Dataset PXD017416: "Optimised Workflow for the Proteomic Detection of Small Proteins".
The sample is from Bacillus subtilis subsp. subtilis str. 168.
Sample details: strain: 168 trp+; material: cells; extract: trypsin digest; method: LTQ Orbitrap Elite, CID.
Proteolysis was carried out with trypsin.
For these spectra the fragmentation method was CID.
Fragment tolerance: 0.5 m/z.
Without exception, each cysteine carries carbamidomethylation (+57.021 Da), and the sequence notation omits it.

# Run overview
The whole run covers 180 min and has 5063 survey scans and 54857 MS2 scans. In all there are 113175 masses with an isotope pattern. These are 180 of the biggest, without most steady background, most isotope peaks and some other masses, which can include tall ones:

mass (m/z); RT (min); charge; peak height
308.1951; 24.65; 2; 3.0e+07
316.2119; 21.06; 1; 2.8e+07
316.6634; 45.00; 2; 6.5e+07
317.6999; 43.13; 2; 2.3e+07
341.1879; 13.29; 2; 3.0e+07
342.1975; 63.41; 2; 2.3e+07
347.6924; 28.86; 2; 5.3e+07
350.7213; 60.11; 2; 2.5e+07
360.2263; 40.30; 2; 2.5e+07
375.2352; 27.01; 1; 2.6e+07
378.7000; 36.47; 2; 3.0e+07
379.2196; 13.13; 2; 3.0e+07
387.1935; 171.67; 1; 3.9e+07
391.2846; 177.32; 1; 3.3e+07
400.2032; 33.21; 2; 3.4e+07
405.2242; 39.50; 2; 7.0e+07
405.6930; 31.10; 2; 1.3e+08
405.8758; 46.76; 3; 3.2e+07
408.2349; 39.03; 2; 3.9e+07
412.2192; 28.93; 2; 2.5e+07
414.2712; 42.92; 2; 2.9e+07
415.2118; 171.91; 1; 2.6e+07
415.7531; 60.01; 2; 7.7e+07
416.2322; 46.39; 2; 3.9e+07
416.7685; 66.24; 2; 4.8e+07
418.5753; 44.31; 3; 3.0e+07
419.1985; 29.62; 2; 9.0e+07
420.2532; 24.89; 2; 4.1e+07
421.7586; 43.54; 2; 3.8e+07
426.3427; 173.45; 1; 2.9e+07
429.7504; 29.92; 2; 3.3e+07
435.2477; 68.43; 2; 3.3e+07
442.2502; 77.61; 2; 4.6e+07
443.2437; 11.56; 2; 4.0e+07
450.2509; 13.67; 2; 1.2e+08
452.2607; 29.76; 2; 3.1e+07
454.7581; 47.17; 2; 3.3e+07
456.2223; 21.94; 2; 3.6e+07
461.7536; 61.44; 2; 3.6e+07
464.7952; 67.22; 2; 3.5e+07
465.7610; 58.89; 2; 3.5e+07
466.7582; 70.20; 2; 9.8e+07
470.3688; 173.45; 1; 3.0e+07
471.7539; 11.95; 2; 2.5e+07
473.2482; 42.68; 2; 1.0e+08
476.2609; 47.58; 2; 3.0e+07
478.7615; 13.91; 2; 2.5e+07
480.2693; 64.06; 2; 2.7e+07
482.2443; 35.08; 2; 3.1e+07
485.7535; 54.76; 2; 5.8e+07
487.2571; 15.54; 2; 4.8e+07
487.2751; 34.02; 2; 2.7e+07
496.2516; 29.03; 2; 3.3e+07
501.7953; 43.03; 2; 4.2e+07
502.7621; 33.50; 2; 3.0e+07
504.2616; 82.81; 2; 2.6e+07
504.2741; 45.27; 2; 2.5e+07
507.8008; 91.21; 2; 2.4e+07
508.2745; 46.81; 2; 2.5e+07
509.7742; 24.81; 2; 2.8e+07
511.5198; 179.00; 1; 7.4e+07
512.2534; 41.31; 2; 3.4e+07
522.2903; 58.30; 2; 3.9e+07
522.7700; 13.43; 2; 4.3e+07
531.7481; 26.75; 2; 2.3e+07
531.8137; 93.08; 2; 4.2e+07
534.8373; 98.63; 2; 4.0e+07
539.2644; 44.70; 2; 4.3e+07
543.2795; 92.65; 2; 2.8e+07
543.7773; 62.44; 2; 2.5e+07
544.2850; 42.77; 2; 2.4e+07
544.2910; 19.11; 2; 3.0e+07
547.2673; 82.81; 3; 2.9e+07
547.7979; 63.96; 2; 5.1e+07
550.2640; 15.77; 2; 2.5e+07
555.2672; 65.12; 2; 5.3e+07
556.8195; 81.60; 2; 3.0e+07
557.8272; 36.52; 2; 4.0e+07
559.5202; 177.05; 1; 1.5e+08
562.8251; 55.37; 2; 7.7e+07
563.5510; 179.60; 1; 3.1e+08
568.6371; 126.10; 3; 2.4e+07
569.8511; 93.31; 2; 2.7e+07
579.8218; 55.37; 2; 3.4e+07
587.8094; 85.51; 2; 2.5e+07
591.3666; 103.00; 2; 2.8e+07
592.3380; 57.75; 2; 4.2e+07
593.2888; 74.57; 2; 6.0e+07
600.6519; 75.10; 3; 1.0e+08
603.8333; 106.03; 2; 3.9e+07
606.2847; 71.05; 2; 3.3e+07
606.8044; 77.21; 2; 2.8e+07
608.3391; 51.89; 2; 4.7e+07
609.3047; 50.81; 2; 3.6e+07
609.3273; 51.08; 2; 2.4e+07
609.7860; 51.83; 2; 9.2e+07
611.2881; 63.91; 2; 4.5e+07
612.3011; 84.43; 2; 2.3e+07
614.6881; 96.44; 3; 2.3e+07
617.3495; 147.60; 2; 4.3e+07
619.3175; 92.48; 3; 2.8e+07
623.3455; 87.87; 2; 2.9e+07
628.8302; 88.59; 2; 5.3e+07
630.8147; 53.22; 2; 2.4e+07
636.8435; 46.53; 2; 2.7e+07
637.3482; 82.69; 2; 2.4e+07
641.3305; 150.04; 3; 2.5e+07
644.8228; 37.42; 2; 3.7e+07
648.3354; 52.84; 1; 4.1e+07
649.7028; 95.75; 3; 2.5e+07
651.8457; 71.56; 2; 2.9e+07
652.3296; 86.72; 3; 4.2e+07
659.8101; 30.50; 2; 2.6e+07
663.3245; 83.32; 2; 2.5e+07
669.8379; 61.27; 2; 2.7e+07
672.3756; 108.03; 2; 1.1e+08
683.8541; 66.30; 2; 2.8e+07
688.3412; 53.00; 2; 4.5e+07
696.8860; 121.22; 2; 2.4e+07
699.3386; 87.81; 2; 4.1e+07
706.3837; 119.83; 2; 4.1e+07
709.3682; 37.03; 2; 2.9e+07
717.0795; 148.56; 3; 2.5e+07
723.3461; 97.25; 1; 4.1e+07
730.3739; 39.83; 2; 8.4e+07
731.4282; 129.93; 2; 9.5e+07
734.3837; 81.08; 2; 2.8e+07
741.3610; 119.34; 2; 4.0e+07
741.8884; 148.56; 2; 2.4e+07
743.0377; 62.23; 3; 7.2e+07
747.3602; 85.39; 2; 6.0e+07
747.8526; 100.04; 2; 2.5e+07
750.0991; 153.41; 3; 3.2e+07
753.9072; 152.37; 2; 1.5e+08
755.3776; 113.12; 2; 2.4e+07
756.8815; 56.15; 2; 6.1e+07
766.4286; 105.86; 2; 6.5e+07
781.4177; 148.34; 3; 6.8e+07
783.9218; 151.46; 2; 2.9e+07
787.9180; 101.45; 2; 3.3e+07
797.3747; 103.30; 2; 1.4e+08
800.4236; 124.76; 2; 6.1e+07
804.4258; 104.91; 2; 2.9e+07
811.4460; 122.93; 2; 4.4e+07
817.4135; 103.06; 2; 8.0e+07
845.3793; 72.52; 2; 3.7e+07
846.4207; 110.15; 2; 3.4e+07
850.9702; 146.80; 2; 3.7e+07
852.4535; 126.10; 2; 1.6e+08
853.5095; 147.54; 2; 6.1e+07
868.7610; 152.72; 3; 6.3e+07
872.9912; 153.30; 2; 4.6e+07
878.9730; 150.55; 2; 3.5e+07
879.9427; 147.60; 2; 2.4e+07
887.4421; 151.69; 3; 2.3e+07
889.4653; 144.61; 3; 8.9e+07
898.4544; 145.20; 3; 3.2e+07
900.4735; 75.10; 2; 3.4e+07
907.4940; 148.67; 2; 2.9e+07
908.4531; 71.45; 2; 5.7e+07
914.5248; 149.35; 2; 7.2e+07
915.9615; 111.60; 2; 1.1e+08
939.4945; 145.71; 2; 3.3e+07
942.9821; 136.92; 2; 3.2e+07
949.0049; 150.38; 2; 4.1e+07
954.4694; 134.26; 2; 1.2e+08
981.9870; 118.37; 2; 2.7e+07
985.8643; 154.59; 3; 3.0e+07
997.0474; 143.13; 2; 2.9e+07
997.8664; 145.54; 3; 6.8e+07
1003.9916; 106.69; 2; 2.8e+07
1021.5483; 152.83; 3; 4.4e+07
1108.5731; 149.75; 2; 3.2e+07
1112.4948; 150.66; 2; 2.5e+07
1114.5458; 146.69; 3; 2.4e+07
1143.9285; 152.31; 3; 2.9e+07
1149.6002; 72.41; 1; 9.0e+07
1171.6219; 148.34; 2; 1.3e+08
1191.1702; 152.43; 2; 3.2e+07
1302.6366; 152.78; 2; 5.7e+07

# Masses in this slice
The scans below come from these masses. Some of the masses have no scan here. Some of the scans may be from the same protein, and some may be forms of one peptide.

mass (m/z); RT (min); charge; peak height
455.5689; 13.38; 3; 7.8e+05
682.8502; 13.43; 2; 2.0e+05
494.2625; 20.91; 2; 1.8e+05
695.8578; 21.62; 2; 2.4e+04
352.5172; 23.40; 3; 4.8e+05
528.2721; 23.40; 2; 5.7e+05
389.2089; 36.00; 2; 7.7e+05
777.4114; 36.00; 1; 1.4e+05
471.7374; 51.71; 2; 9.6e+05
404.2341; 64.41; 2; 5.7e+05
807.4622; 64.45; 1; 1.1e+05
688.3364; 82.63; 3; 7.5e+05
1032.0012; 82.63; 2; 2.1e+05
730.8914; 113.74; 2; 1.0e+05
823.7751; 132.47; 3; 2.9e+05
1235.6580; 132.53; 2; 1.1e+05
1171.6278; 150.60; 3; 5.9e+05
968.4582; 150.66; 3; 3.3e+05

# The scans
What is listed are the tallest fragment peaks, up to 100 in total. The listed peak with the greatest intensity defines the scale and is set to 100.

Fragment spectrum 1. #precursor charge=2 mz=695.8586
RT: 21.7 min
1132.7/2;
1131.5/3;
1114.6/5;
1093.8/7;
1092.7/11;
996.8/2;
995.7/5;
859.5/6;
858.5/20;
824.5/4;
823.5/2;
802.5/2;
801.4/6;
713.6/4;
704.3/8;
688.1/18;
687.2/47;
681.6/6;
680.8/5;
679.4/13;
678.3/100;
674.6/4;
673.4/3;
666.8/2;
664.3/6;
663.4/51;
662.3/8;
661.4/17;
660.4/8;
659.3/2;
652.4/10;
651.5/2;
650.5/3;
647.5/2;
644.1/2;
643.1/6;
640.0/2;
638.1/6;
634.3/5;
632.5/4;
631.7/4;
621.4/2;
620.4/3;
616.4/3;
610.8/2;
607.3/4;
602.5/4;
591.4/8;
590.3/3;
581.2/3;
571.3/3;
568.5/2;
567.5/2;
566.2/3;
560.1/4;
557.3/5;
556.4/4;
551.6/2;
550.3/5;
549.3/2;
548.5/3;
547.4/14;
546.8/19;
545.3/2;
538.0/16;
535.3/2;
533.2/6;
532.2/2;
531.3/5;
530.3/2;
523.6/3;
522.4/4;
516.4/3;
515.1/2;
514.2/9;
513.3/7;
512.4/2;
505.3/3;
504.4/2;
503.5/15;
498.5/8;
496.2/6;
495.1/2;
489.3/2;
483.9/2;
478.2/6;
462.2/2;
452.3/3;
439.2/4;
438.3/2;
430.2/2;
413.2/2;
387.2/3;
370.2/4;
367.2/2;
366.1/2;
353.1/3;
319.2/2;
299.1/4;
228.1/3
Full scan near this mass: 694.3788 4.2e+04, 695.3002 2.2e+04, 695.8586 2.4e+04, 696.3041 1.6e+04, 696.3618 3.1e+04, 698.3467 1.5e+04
Peaks accounted for:
299.1,b3
505.3,a5
538.0,y11-H2O(2+)
546.8,y11(2+)
704.3,b7
858.5,y9 or b9
1092.7,y11
1093.8,y11 M+1
1114.6,b12-NH3
1131.5,b12
1132.7,b12 M+1
Sequences that fit:
1. [Delta:H(2)C(2)]-SGQPHGNPGTATLK [0.65]

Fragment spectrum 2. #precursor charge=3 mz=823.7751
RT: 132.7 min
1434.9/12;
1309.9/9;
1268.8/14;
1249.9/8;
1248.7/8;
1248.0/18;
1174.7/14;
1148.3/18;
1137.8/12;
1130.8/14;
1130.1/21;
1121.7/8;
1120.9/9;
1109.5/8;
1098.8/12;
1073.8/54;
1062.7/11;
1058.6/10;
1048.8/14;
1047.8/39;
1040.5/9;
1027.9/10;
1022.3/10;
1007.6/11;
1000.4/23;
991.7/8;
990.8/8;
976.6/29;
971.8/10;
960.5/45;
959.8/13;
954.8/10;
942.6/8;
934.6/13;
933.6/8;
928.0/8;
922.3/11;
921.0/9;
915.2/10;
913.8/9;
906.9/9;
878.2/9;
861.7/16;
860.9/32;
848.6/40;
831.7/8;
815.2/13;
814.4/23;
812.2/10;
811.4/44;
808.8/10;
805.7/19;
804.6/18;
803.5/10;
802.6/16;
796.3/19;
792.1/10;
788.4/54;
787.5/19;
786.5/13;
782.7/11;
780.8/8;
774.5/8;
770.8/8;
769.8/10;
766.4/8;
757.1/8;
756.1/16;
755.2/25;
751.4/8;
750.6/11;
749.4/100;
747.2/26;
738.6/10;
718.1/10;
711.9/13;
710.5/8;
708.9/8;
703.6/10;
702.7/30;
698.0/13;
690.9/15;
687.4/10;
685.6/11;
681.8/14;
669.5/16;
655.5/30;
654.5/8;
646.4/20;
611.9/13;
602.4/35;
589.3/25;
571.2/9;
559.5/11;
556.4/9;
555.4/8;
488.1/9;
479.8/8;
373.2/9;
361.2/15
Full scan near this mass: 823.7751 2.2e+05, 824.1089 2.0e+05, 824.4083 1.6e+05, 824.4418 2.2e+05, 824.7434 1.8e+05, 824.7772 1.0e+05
Peaks accounted for:
602.4,y6
611.9,b11(2+)
655.5,b12(2+)
711.9,b13(2+)
749.4,y7
750.6,y7 M+1
787.5,b7
811.4,b15(2+)
831.7,y8-NH3
848.6,y8
860.9,b16(2+)
922.3,y17(2+)
934.6,b17(2+)
971.8,y18(2+)
976.6,y9
1047.8,y10
1048.8,y10 M+1
1073.8,y20(2+)
1098.8,b21(2+)
1130.1,y21(2+)
1148.3,b22(2+)
1309.9,b12
Sequences that fit:
1. IPIFGVCLGHQSIAQVFGGDVVR [0.99]

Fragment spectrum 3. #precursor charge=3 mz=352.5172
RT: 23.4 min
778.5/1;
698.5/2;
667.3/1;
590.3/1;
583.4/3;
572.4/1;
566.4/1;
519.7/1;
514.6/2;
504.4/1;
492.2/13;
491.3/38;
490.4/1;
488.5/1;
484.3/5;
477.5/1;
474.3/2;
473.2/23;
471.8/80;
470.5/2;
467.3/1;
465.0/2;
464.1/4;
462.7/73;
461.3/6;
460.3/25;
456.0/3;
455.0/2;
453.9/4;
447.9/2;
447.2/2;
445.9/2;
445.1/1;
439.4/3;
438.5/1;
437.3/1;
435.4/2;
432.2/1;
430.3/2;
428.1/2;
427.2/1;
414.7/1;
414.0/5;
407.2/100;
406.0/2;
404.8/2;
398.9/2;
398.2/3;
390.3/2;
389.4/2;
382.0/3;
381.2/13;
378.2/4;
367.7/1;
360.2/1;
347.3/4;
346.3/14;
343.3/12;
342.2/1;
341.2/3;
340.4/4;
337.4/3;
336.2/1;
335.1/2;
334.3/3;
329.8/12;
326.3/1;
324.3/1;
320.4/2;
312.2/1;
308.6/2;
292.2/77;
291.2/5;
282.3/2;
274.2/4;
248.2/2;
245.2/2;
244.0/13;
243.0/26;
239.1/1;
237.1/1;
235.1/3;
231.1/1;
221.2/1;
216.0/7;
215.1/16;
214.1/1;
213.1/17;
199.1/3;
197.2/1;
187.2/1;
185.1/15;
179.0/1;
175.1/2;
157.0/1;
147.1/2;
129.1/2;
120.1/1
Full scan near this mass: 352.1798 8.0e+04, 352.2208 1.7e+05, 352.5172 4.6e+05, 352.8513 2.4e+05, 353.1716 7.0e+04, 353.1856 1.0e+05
Peaks accounted for:
129.1,y1-H2O
147.1,y1
215.1,a2
243.0,y4(2+) or b2
248.2,y2
292.2,y5(2+)
346.3,b6-H2O(2+)
407.2,y7(2+)
462.7,y8-H2O(2+)
471.8,y8(2+)
473.2,b4
474.3,b4 M+1
484.3,y4
583.4,y5
Sequences that fit:
1. IEDDVHVTK [0.99]

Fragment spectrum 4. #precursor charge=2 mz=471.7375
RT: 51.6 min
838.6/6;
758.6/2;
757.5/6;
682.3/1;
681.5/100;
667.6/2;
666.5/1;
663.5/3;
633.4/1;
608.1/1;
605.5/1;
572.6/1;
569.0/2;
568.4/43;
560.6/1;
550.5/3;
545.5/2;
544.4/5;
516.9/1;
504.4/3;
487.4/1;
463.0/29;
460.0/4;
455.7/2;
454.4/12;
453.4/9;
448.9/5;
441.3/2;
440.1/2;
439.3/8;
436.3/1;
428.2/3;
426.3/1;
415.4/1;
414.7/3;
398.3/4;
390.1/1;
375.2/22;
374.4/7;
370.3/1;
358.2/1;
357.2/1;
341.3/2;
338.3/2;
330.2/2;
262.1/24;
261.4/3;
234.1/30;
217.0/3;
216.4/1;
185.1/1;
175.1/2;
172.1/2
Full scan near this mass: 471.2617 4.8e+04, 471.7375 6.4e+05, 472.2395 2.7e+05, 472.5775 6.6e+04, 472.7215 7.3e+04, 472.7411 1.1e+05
Peaks accounted for:
234.1,a2
262.1,b2
338.3,y2
375.2,b3
414.7,y6(2+)
439.3,y3
440.1,y3 M+1
463.0,prec-H2O(2+)
504.4,b4
550.5,y4-H2O
568.4,y4
663.5,y5-H2O
681.5,y5
682.3,y5 M+1
Sequences that fit:
1. NFIETYR [0.99]

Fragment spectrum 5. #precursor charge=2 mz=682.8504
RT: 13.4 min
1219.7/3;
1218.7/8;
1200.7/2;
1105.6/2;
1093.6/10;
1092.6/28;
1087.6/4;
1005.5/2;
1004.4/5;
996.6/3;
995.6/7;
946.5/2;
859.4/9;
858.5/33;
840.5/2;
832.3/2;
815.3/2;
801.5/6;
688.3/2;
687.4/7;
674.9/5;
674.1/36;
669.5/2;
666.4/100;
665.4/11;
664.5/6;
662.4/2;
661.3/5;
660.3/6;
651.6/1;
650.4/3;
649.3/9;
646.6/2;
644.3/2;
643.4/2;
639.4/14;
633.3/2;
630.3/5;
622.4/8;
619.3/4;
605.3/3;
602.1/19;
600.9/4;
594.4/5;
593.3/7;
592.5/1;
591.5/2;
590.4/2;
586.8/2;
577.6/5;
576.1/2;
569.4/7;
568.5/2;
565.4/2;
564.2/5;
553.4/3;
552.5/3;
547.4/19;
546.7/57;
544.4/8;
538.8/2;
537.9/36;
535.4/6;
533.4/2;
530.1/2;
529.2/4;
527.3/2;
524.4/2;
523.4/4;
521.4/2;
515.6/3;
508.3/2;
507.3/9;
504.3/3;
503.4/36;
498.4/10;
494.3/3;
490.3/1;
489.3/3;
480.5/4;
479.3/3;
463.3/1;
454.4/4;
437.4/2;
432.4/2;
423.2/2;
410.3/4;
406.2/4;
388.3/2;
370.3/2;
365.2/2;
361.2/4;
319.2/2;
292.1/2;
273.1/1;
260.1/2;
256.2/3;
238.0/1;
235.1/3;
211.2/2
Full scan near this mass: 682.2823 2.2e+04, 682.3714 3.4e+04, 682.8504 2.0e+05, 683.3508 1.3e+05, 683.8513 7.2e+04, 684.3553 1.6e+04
Peaks accounted for:
256.2,b3-NH3
260.1,y2
361.2,y3
479.3,a5
498.4,y10(2+)
507.3,b5
508.3,b5 M+1
537.9,y11-H2O(2+)
544.4,b12-H2O(2+)
546.7,y11(2+)
564.2,b6
565.4,b6 M+1
602.1,y12-H2O(2+)
639.4,y13(2+)
660.3,b7-H2O
674.1,prec-H2O(2+)
687.4,y7
688.3,y7 M+1
801.5,y8
858.5,y9
859.4,y9 M+1
995.6,y10
996.6,y10 M+1
1004.4,b11
1005.5,b11 M+1
1087.6,b12-H2O
1092.6,y11
1093.6,y11 M+1
1218.7,b13
1219.7,b13 M+1
Sequences that fit:
1. SGQPHGNPGTATLK [0.99]

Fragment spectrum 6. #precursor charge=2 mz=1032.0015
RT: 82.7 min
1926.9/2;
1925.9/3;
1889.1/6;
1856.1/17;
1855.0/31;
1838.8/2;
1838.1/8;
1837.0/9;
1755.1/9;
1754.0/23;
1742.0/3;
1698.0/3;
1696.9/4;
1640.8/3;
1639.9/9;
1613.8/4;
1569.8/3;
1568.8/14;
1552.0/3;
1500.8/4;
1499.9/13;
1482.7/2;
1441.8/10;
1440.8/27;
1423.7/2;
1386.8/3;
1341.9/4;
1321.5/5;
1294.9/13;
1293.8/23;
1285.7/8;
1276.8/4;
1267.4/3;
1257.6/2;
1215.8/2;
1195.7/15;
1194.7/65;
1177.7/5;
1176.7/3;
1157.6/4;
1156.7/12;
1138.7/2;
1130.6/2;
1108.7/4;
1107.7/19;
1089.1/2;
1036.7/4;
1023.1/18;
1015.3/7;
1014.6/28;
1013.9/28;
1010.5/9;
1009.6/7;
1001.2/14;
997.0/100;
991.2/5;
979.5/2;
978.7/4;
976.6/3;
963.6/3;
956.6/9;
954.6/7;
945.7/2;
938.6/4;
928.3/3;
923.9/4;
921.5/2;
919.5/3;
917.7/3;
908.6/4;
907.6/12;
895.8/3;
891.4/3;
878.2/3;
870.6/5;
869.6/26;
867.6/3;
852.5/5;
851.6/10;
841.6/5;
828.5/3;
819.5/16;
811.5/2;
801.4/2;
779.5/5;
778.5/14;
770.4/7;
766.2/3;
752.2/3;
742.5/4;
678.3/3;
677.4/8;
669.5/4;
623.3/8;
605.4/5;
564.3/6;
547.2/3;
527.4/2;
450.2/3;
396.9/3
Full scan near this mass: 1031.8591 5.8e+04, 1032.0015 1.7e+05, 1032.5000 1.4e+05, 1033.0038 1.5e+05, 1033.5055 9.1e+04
Peaks accounted for:
450.2,y3
564.3,y4
605.4,b7-H2O
623.3,b7
677.4,y5
678.3,y5 M+1
742.5,a8
770.4,b8
778.5,y6
779.5,y6 M+1
851.6,b9-H2O
869.6,b9
870.6,b9 M+1
907.6,y7
908.6,y7 M+1
938.6,b10-H2O
956.6,b10
963.6,y18(2+)
1009.6,b11-H2O
1010.5,b11-NH3
1023.1,prec-H2O(2+)
1036.7,y8
1107.7,y9
1108.7,y9 M+1
1138.7,b12-H2O
1156.7,b12
1157.6,b12 M+1
1176.7,y10-H2O
1177.7,y10-NH3
1194.7,y10
1195.7,y10 M+1
1276.8,y11-NH3
1285.7,b13
1293.8,y11
1294.9,y11 M+1
1386.8,b14
1440.8,y12
1441.8,y12 M+1
1499.9,b15
1500.8,b15 M+1
1552.0,y13-NH3
1568.8,y13
1569.8,y13 M+1
1613.8,b16
1639.9,y14
1640.8,y14 M+1
1696.9,y15
1698.0,y15 M+1
1742.0,b17
1754.0,y16
1755.1,y16 M+1
1837.0,y17-H2O
1855.0,y17
1856.1,y17 M+1
1889.1,b18
Sequences that fit:
1. HATGGAQFVSAEETLNQFR [0.99]

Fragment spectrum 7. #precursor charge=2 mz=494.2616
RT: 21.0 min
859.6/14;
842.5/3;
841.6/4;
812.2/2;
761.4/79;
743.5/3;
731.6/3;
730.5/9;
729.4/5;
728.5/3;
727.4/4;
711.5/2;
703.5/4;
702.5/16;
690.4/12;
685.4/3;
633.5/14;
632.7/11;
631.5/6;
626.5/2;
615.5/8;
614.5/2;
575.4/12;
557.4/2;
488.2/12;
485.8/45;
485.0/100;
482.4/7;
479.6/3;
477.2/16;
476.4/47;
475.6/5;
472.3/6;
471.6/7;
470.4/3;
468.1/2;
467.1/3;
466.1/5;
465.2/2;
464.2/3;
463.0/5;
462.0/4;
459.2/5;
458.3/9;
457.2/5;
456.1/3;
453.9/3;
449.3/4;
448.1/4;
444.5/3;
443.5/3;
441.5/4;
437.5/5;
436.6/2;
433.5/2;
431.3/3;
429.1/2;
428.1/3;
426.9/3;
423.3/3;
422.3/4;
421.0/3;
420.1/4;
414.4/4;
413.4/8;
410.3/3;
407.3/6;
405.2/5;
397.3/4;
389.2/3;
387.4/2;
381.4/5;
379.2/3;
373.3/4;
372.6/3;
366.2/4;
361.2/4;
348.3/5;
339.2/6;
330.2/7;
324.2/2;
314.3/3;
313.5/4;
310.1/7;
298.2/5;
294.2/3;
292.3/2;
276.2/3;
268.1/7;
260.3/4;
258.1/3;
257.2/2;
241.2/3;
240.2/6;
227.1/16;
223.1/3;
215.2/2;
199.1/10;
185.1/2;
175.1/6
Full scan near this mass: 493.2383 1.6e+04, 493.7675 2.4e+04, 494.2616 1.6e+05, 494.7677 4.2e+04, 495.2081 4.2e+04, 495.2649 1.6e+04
Peaks accounted for:
175.1,y1
199.1,a2
227.1,b2
298.2,b3
431.3,y4
485.0,prec-H2O(2+)
488.2,y5
575.4,y6
614.5,b7
685.4,b8
690.4,y7
761.4,y8
Sequences that fit:
1. LIADSGGAQR [0.90]

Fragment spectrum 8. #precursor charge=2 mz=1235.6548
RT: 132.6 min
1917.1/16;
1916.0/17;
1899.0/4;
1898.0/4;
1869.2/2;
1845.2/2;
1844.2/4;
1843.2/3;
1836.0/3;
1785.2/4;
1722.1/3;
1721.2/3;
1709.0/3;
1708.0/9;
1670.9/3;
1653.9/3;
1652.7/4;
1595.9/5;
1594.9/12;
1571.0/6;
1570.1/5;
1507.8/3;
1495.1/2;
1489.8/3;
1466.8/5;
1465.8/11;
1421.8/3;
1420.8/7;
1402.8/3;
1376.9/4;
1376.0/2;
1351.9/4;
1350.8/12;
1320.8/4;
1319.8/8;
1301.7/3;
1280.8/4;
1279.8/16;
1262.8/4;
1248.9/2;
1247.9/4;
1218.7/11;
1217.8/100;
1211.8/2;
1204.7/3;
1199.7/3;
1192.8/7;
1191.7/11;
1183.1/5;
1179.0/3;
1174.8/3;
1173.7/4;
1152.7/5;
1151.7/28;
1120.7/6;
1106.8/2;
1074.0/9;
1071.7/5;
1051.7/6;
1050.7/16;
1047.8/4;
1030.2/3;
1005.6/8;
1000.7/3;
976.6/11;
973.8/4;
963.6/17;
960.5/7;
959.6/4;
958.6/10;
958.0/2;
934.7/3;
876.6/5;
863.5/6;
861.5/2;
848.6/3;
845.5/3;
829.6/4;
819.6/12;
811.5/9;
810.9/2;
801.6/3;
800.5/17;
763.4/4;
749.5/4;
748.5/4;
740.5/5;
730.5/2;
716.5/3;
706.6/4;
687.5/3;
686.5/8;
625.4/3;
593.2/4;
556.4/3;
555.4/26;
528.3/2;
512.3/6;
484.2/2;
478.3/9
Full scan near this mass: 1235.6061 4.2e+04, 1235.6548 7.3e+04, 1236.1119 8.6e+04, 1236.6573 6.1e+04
Against scan 2, the neutral mass is about 0.99 Da heavier. Recurring here: that scan's y7, y8, y9 and y20(2+).
Peaks accounted for:
749.5,y7
848.6,y8
958.6,y9-H2O
976.6,y9
1074.0,y20(2+)
1594.9,a15
1869.2,b17
1898.0,a18
Sequences that fit:
1. IPIFGVCLGHQ[Deamidated]SIAQVFGGDVVR [0.70]
2. IPIFGVCLGHQSIAQVFGGDVVR at M+1 [0.05]
Deamidation and a 13C precursor both add about 1 Da.

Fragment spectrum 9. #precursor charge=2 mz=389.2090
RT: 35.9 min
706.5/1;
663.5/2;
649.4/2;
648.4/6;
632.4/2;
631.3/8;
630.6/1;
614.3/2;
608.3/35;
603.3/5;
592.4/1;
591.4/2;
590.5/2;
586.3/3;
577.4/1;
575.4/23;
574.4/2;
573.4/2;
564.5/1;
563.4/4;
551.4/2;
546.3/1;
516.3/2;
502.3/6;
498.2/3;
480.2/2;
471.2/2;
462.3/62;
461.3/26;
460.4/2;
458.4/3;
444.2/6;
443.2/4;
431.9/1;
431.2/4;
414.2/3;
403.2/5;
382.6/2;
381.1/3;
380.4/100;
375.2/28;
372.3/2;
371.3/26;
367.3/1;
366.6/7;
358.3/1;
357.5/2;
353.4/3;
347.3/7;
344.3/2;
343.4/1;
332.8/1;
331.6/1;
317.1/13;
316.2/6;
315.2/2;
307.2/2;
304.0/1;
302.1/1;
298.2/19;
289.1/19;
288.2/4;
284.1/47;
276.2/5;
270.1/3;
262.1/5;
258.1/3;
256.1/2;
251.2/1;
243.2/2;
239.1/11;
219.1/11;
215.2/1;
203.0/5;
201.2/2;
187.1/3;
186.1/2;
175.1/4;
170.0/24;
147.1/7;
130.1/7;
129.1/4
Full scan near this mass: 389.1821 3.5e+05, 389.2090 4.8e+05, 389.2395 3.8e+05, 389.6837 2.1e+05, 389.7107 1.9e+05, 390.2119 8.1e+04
Peaks accounted for:
203.0,b2
262.1,y2
298.2,b3-H2O
316.2,b3
375.2,y3
380.4,prec-H2O(2+)
403.2,b4
444.2,y4-H2O
462.3,y4
498.2,b5-H2O
575.4,y5
603.3,b6
Sequences that fit:
1. DSISLSR [0.99]

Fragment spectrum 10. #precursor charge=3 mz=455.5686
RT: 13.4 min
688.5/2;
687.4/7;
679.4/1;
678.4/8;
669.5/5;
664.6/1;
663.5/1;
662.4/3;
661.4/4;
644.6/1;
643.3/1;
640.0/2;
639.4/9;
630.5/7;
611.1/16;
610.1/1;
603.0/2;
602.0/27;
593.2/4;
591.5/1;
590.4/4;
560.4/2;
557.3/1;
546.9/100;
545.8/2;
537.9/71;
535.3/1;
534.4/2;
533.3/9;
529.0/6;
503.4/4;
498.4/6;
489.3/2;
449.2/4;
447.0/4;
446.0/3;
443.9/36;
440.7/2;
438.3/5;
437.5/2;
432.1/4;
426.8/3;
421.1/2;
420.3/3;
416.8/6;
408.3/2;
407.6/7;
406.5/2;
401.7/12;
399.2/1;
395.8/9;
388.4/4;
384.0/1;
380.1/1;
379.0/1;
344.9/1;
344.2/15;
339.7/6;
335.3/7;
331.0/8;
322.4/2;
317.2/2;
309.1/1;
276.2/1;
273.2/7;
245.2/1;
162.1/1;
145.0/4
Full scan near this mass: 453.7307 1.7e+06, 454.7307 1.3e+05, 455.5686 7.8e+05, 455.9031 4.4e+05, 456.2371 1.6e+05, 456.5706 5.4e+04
The same neutral mass as scan 5, in a different charge state and at about the same time. The peaks in common include that scan's y7, y10(2+), y11(2+) and y13(2+).
Peaks accounted for:
145.0,b2
273.2,b3
339.7,b7(2+)
344.2,y7(2+) or y3-NH3
388.4,b8(2+)
401.7,y8(2+) or y12-H2O(3+)
416.8,b9(2+)
498.4,y10(2+)
533.3,y5
534.4,y5 M+1
537.9,y11-H2O(2+)
546.9,y11(2+)
590.4,y6
591.5,y6 M+1
602.0,y12-H2O(2+)
611.1,y12(2+)
639.4,y13(2+)
678.4,b7
679.4,b7 M+1
687.4,y7
688.5,y7 M+1
Sequences that fit:
1. SGQPHGNPGTATLK [0.99]

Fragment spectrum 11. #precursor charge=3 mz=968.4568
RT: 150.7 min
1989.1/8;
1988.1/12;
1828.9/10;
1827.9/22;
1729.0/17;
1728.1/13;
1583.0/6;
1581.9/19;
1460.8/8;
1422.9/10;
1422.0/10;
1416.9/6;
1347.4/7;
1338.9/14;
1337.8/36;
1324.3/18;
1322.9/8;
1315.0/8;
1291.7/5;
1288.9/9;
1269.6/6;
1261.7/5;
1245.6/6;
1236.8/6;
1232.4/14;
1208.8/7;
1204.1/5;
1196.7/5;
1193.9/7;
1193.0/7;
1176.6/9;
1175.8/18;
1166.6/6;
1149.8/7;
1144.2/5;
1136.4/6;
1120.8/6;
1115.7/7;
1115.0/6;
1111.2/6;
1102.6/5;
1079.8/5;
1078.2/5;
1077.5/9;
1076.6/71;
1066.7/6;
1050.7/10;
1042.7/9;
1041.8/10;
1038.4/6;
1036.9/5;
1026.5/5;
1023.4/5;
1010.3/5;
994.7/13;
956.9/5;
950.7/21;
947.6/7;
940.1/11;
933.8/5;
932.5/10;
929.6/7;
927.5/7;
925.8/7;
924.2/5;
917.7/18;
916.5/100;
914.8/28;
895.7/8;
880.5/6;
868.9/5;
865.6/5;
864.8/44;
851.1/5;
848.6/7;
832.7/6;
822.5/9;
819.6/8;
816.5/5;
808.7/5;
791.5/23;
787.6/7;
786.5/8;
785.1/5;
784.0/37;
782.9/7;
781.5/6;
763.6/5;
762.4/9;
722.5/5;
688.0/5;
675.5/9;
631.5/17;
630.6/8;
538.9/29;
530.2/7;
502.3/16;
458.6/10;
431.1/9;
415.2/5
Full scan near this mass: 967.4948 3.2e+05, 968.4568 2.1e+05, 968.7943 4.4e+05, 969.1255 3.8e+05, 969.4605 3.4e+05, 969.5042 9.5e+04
Peaks accounted for:
415.2,b4
502.3,y5
538.9,y10(2+)
631.5,y6
675.5,b6
762.4,y7
763.6,y7 M+1
784.0,y14(2+)
791.5,b13(2+)
819.6,y8
822.5,b7
848.6,y15(2+)
864.8,b14(2+)
914.8,b15(2+)
916.5,y9
917.7,y9 M+1
950.7,b8
994.7,b16(2+)
1041.8,y18(2+)
1076.6,y10
1077.5,y10 M+1
1079.8,b9
1175.8,y11
1176.6,y11 M+1
1208.8,b10
1337.8,b11
1338.9,b11 M+1
1581.9,b13
1583.0,b13 M+1
1729.0,b14
1827.9,b15
1828.9,b15 M+1
1988.1,b16
1989.1,b16 M+1
Sequences that fit:
1. LMGLFIFQEEEPFFVCPGMEAGQAR [0.99]

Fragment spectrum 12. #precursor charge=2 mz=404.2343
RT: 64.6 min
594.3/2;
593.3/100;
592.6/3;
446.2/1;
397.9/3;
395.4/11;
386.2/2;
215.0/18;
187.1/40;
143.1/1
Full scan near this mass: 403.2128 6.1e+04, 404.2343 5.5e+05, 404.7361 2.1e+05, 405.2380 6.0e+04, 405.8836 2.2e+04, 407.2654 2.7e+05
Peaks accounted for:
187.1,a2
215.0,b2
395.4,prec-H2O(2+)
446.2,y4
593.3,y5
594.3,y5 M+1
Sequences that fit:
1. TIFEGLK [0.90]

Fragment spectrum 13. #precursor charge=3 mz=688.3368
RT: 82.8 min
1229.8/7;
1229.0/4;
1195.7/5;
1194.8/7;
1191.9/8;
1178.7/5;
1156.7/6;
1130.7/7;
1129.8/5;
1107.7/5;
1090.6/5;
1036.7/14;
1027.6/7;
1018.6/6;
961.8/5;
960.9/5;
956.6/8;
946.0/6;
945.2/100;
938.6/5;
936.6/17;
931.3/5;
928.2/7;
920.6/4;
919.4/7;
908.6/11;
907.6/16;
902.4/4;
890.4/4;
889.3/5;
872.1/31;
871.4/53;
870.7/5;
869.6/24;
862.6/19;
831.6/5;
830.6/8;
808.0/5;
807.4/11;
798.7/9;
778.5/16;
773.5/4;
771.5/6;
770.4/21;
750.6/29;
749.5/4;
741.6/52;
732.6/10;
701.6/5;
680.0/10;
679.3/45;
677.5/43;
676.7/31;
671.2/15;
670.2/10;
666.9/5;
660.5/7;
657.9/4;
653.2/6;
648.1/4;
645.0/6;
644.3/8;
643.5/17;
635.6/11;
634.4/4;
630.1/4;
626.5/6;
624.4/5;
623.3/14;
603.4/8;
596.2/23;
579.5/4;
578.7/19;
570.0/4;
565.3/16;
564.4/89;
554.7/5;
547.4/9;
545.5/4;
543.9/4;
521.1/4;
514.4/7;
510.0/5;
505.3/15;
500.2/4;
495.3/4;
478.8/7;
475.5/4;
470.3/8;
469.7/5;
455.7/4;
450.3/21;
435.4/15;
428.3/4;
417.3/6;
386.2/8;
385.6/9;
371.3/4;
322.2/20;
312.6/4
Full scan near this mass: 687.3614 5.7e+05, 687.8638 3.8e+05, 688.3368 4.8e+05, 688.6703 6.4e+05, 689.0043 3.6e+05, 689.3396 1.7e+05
Same neutral mass as scan 6, at another charge and at about the same time. Recurring here: scan 6's y3, y4, y5, y6, y7, y8, y9 and y10.
Peaks accounted for:
322.2,y2
435.4,b9(2+)
450.3,y3
478.8,b10(2+)
495.3,b6
505.3,b11-H2O(2+)
514.4,b11(2+)
547.4,y4-NH3
564.4,y4
565.3,y4 M+1
578.7,b12(2+)
623.3,b7
624.4,b7 M+1
643.5,b13(2+)
677.5,y5
741.6,b15-H2O(2+)
750.6,b15(2+)
770.4,b8
771.5,b8 M+1
778.5,y6
798.7,b16-H2O(2+)
807.4,b16(2+)
862.6,b17-H2O(2+)
869.6,b9
870.7,b9 M+1
871.4,b17(2+)
907.6,y7
908.6,y7 M+1
928.2,y17(2+)
938.6,b10-H2O
945.2,b18(2+)
956.6,b10
1027.6,b11
1036.7,y8
1107.7,y9
1156.7,b12
1194.8,y10
1195.7,y10 M+1
Sequences that fit:
1. HATGGAQFVSAEETLNQFR [0.99]

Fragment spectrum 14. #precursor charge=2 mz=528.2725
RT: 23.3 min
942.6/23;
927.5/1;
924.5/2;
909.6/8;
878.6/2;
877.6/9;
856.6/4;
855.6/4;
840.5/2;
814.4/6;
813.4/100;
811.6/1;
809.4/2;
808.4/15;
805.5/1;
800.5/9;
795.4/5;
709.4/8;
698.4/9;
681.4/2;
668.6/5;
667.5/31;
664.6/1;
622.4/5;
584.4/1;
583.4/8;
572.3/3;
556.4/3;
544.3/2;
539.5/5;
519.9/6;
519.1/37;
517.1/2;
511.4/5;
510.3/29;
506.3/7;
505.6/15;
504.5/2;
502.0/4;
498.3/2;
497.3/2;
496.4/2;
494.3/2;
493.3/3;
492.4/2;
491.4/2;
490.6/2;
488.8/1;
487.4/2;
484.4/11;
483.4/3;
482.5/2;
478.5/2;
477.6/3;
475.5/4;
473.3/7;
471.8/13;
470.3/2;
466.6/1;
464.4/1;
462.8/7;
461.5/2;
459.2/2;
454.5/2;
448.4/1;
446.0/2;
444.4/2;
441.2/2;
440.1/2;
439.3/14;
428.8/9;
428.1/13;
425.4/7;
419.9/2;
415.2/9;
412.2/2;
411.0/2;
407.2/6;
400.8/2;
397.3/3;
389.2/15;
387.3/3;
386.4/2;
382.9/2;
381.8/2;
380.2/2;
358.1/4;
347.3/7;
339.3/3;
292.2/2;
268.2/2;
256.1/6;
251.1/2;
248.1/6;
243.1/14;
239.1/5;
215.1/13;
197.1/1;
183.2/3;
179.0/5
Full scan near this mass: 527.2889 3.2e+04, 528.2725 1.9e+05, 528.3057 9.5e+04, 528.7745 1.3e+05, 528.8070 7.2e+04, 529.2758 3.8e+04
The same neutral mass as scan 3, at another charge and at about the same time. Shared peaks include that scan's b4, y4, y5 and y8(2+).
Peaks accounted for:
215.1,a2
243.1,b2
347.3,y3
358.1,b3
471.8,y8(2+)
473.3,b4
484.4,y4
519.1,prec-H2O(2+)
572.3,b5
583.4,y5
584.4,y5 M+1
698.4,y6
709.4,b6
795.4,y7-H2O
808.4,b7
809.4,b7 M+1
813.4,y7
814.4,y7 M+1
909.6,b8
924.5,y8-H2O
942.6,y8
Sequences that fit:
1. IEDDVHVTK [0.99]

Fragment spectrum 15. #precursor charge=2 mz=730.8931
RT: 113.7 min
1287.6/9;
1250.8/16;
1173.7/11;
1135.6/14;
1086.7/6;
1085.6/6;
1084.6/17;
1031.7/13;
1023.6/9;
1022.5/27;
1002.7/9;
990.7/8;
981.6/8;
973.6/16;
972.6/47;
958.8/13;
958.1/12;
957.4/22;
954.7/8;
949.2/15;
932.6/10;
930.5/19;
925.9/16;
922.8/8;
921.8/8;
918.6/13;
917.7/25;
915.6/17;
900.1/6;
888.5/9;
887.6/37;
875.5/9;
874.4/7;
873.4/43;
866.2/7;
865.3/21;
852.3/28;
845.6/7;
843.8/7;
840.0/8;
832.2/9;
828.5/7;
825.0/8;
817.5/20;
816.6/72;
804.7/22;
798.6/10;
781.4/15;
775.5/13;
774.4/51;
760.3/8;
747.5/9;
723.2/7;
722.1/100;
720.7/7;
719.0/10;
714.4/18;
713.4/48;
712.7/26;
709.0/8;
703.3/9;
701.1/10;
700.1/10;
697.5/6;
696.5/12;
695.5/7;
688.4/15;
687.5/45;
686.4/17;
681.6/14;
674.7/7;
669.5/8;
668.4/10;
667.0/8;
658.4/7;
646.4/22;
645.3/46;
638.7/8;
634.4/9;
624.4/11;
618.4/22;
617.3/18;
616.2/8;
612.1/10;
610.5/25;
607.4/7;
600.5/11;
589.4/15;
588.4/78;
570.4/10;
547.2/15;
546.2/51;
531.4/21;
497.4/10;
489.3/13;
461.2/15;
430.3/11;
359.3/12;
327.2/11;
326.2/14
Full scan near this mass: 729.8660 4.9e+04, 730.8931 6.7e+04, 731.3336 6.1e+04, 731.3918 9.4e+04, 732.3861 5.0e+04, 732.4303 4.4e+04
Peaks accounted for:
326.2,b3
359.3,y3
430.3,y4
461.2,a4
489.3,b4
531.4,y5
546.2,b5
547.2,b5 M+1
570.4,y6-H2O
588.4,y6
589.4,y6 M+1
645.3,b6
646.4,b6 M+1
687.5,y7
688.4,y7 M+1
722.1,prec-H2O(2+)
774.4,b7
775.5,b7 M+1
816.6,y8
817.5,y8 M+1
873.4,b8
874.4,b8 M+1
915.6,y9
930.5,b9
954.7,y10-H2O
972.6,y10
973.6,y10 M+1
1084.6,b11-H2O
1135.6,y11
1250.8,y12
Sequences that fit:
1. [Delta:H(2)C(2)]-LADYGVEVGTAALR [0.90]

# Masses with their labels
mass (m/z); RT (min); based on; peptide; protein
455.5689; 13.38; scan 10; SGQPHGNPGTATLK; ykvY
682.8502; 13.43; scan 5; SGQPHGNPGTATLK; ykvY
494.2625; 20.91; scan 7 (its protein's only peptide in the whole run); LIADSGGAQR; gntP (rests on one peptide)
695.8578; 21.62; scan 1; [Delta:H(2)C(2)]-SGQPHGNPGTATLK (uncertain); ykvY, if the peptide is right
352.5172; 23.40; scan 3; IEDDVHVTK; ykvY
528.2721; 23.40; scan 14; IEDDVHVTK; ykvY
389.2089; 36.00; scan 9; DSISLSR; ykvY
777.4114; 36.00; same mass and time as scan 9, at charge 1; DSISLSR; ykvY
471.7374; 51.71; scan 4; NFIETYR; pabA
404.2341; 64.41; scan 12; TIFEGLK; pabA
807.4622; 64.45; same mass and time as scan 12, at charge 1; TIFEGLK; pabA
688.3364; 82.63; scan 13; HATGGAQFVSAEETLNQFR; ykvY
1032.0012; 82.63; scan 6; HATGGAQFVSAEETLNQFR; ykvY
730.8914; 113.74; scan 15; [Delta:H(2)C(2)]-LADYGVEVGTAALR; ykvY
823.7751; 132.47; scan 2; IPIFGVCLGHQSIAQVFGGDVVR; pabA
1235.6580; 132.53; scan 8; IPIFGVCLGHQ[Deamidated]SIAQVFGGDVVR (uncertain); pabA, if the peptide is right
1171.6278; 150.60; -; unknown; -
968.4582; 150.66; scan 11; LMGLFIFQEEEPFFVCPGMEAGQAR; ykvY

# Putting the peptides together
- Scans 2, 4 and 12: 3 peptides of Aminodeoxychorismate/anthranilate synthase component 2 (pabA, P28819). These scans cover residues 73-95, 113-119 and 183-189 of its 194 residues. Scan 8 may belong here too.
- Scans 3, 5, 6, 9, 10, 11, 13, 14 and 15: 6 peptides of Putative dipeptidase YkvY (ykvY, O31689). These scans cover residues 41-65, 105-111, 117-135, 152-165, 201-214 and 339-347 of its 363 residues. Scan 1 may belong here too.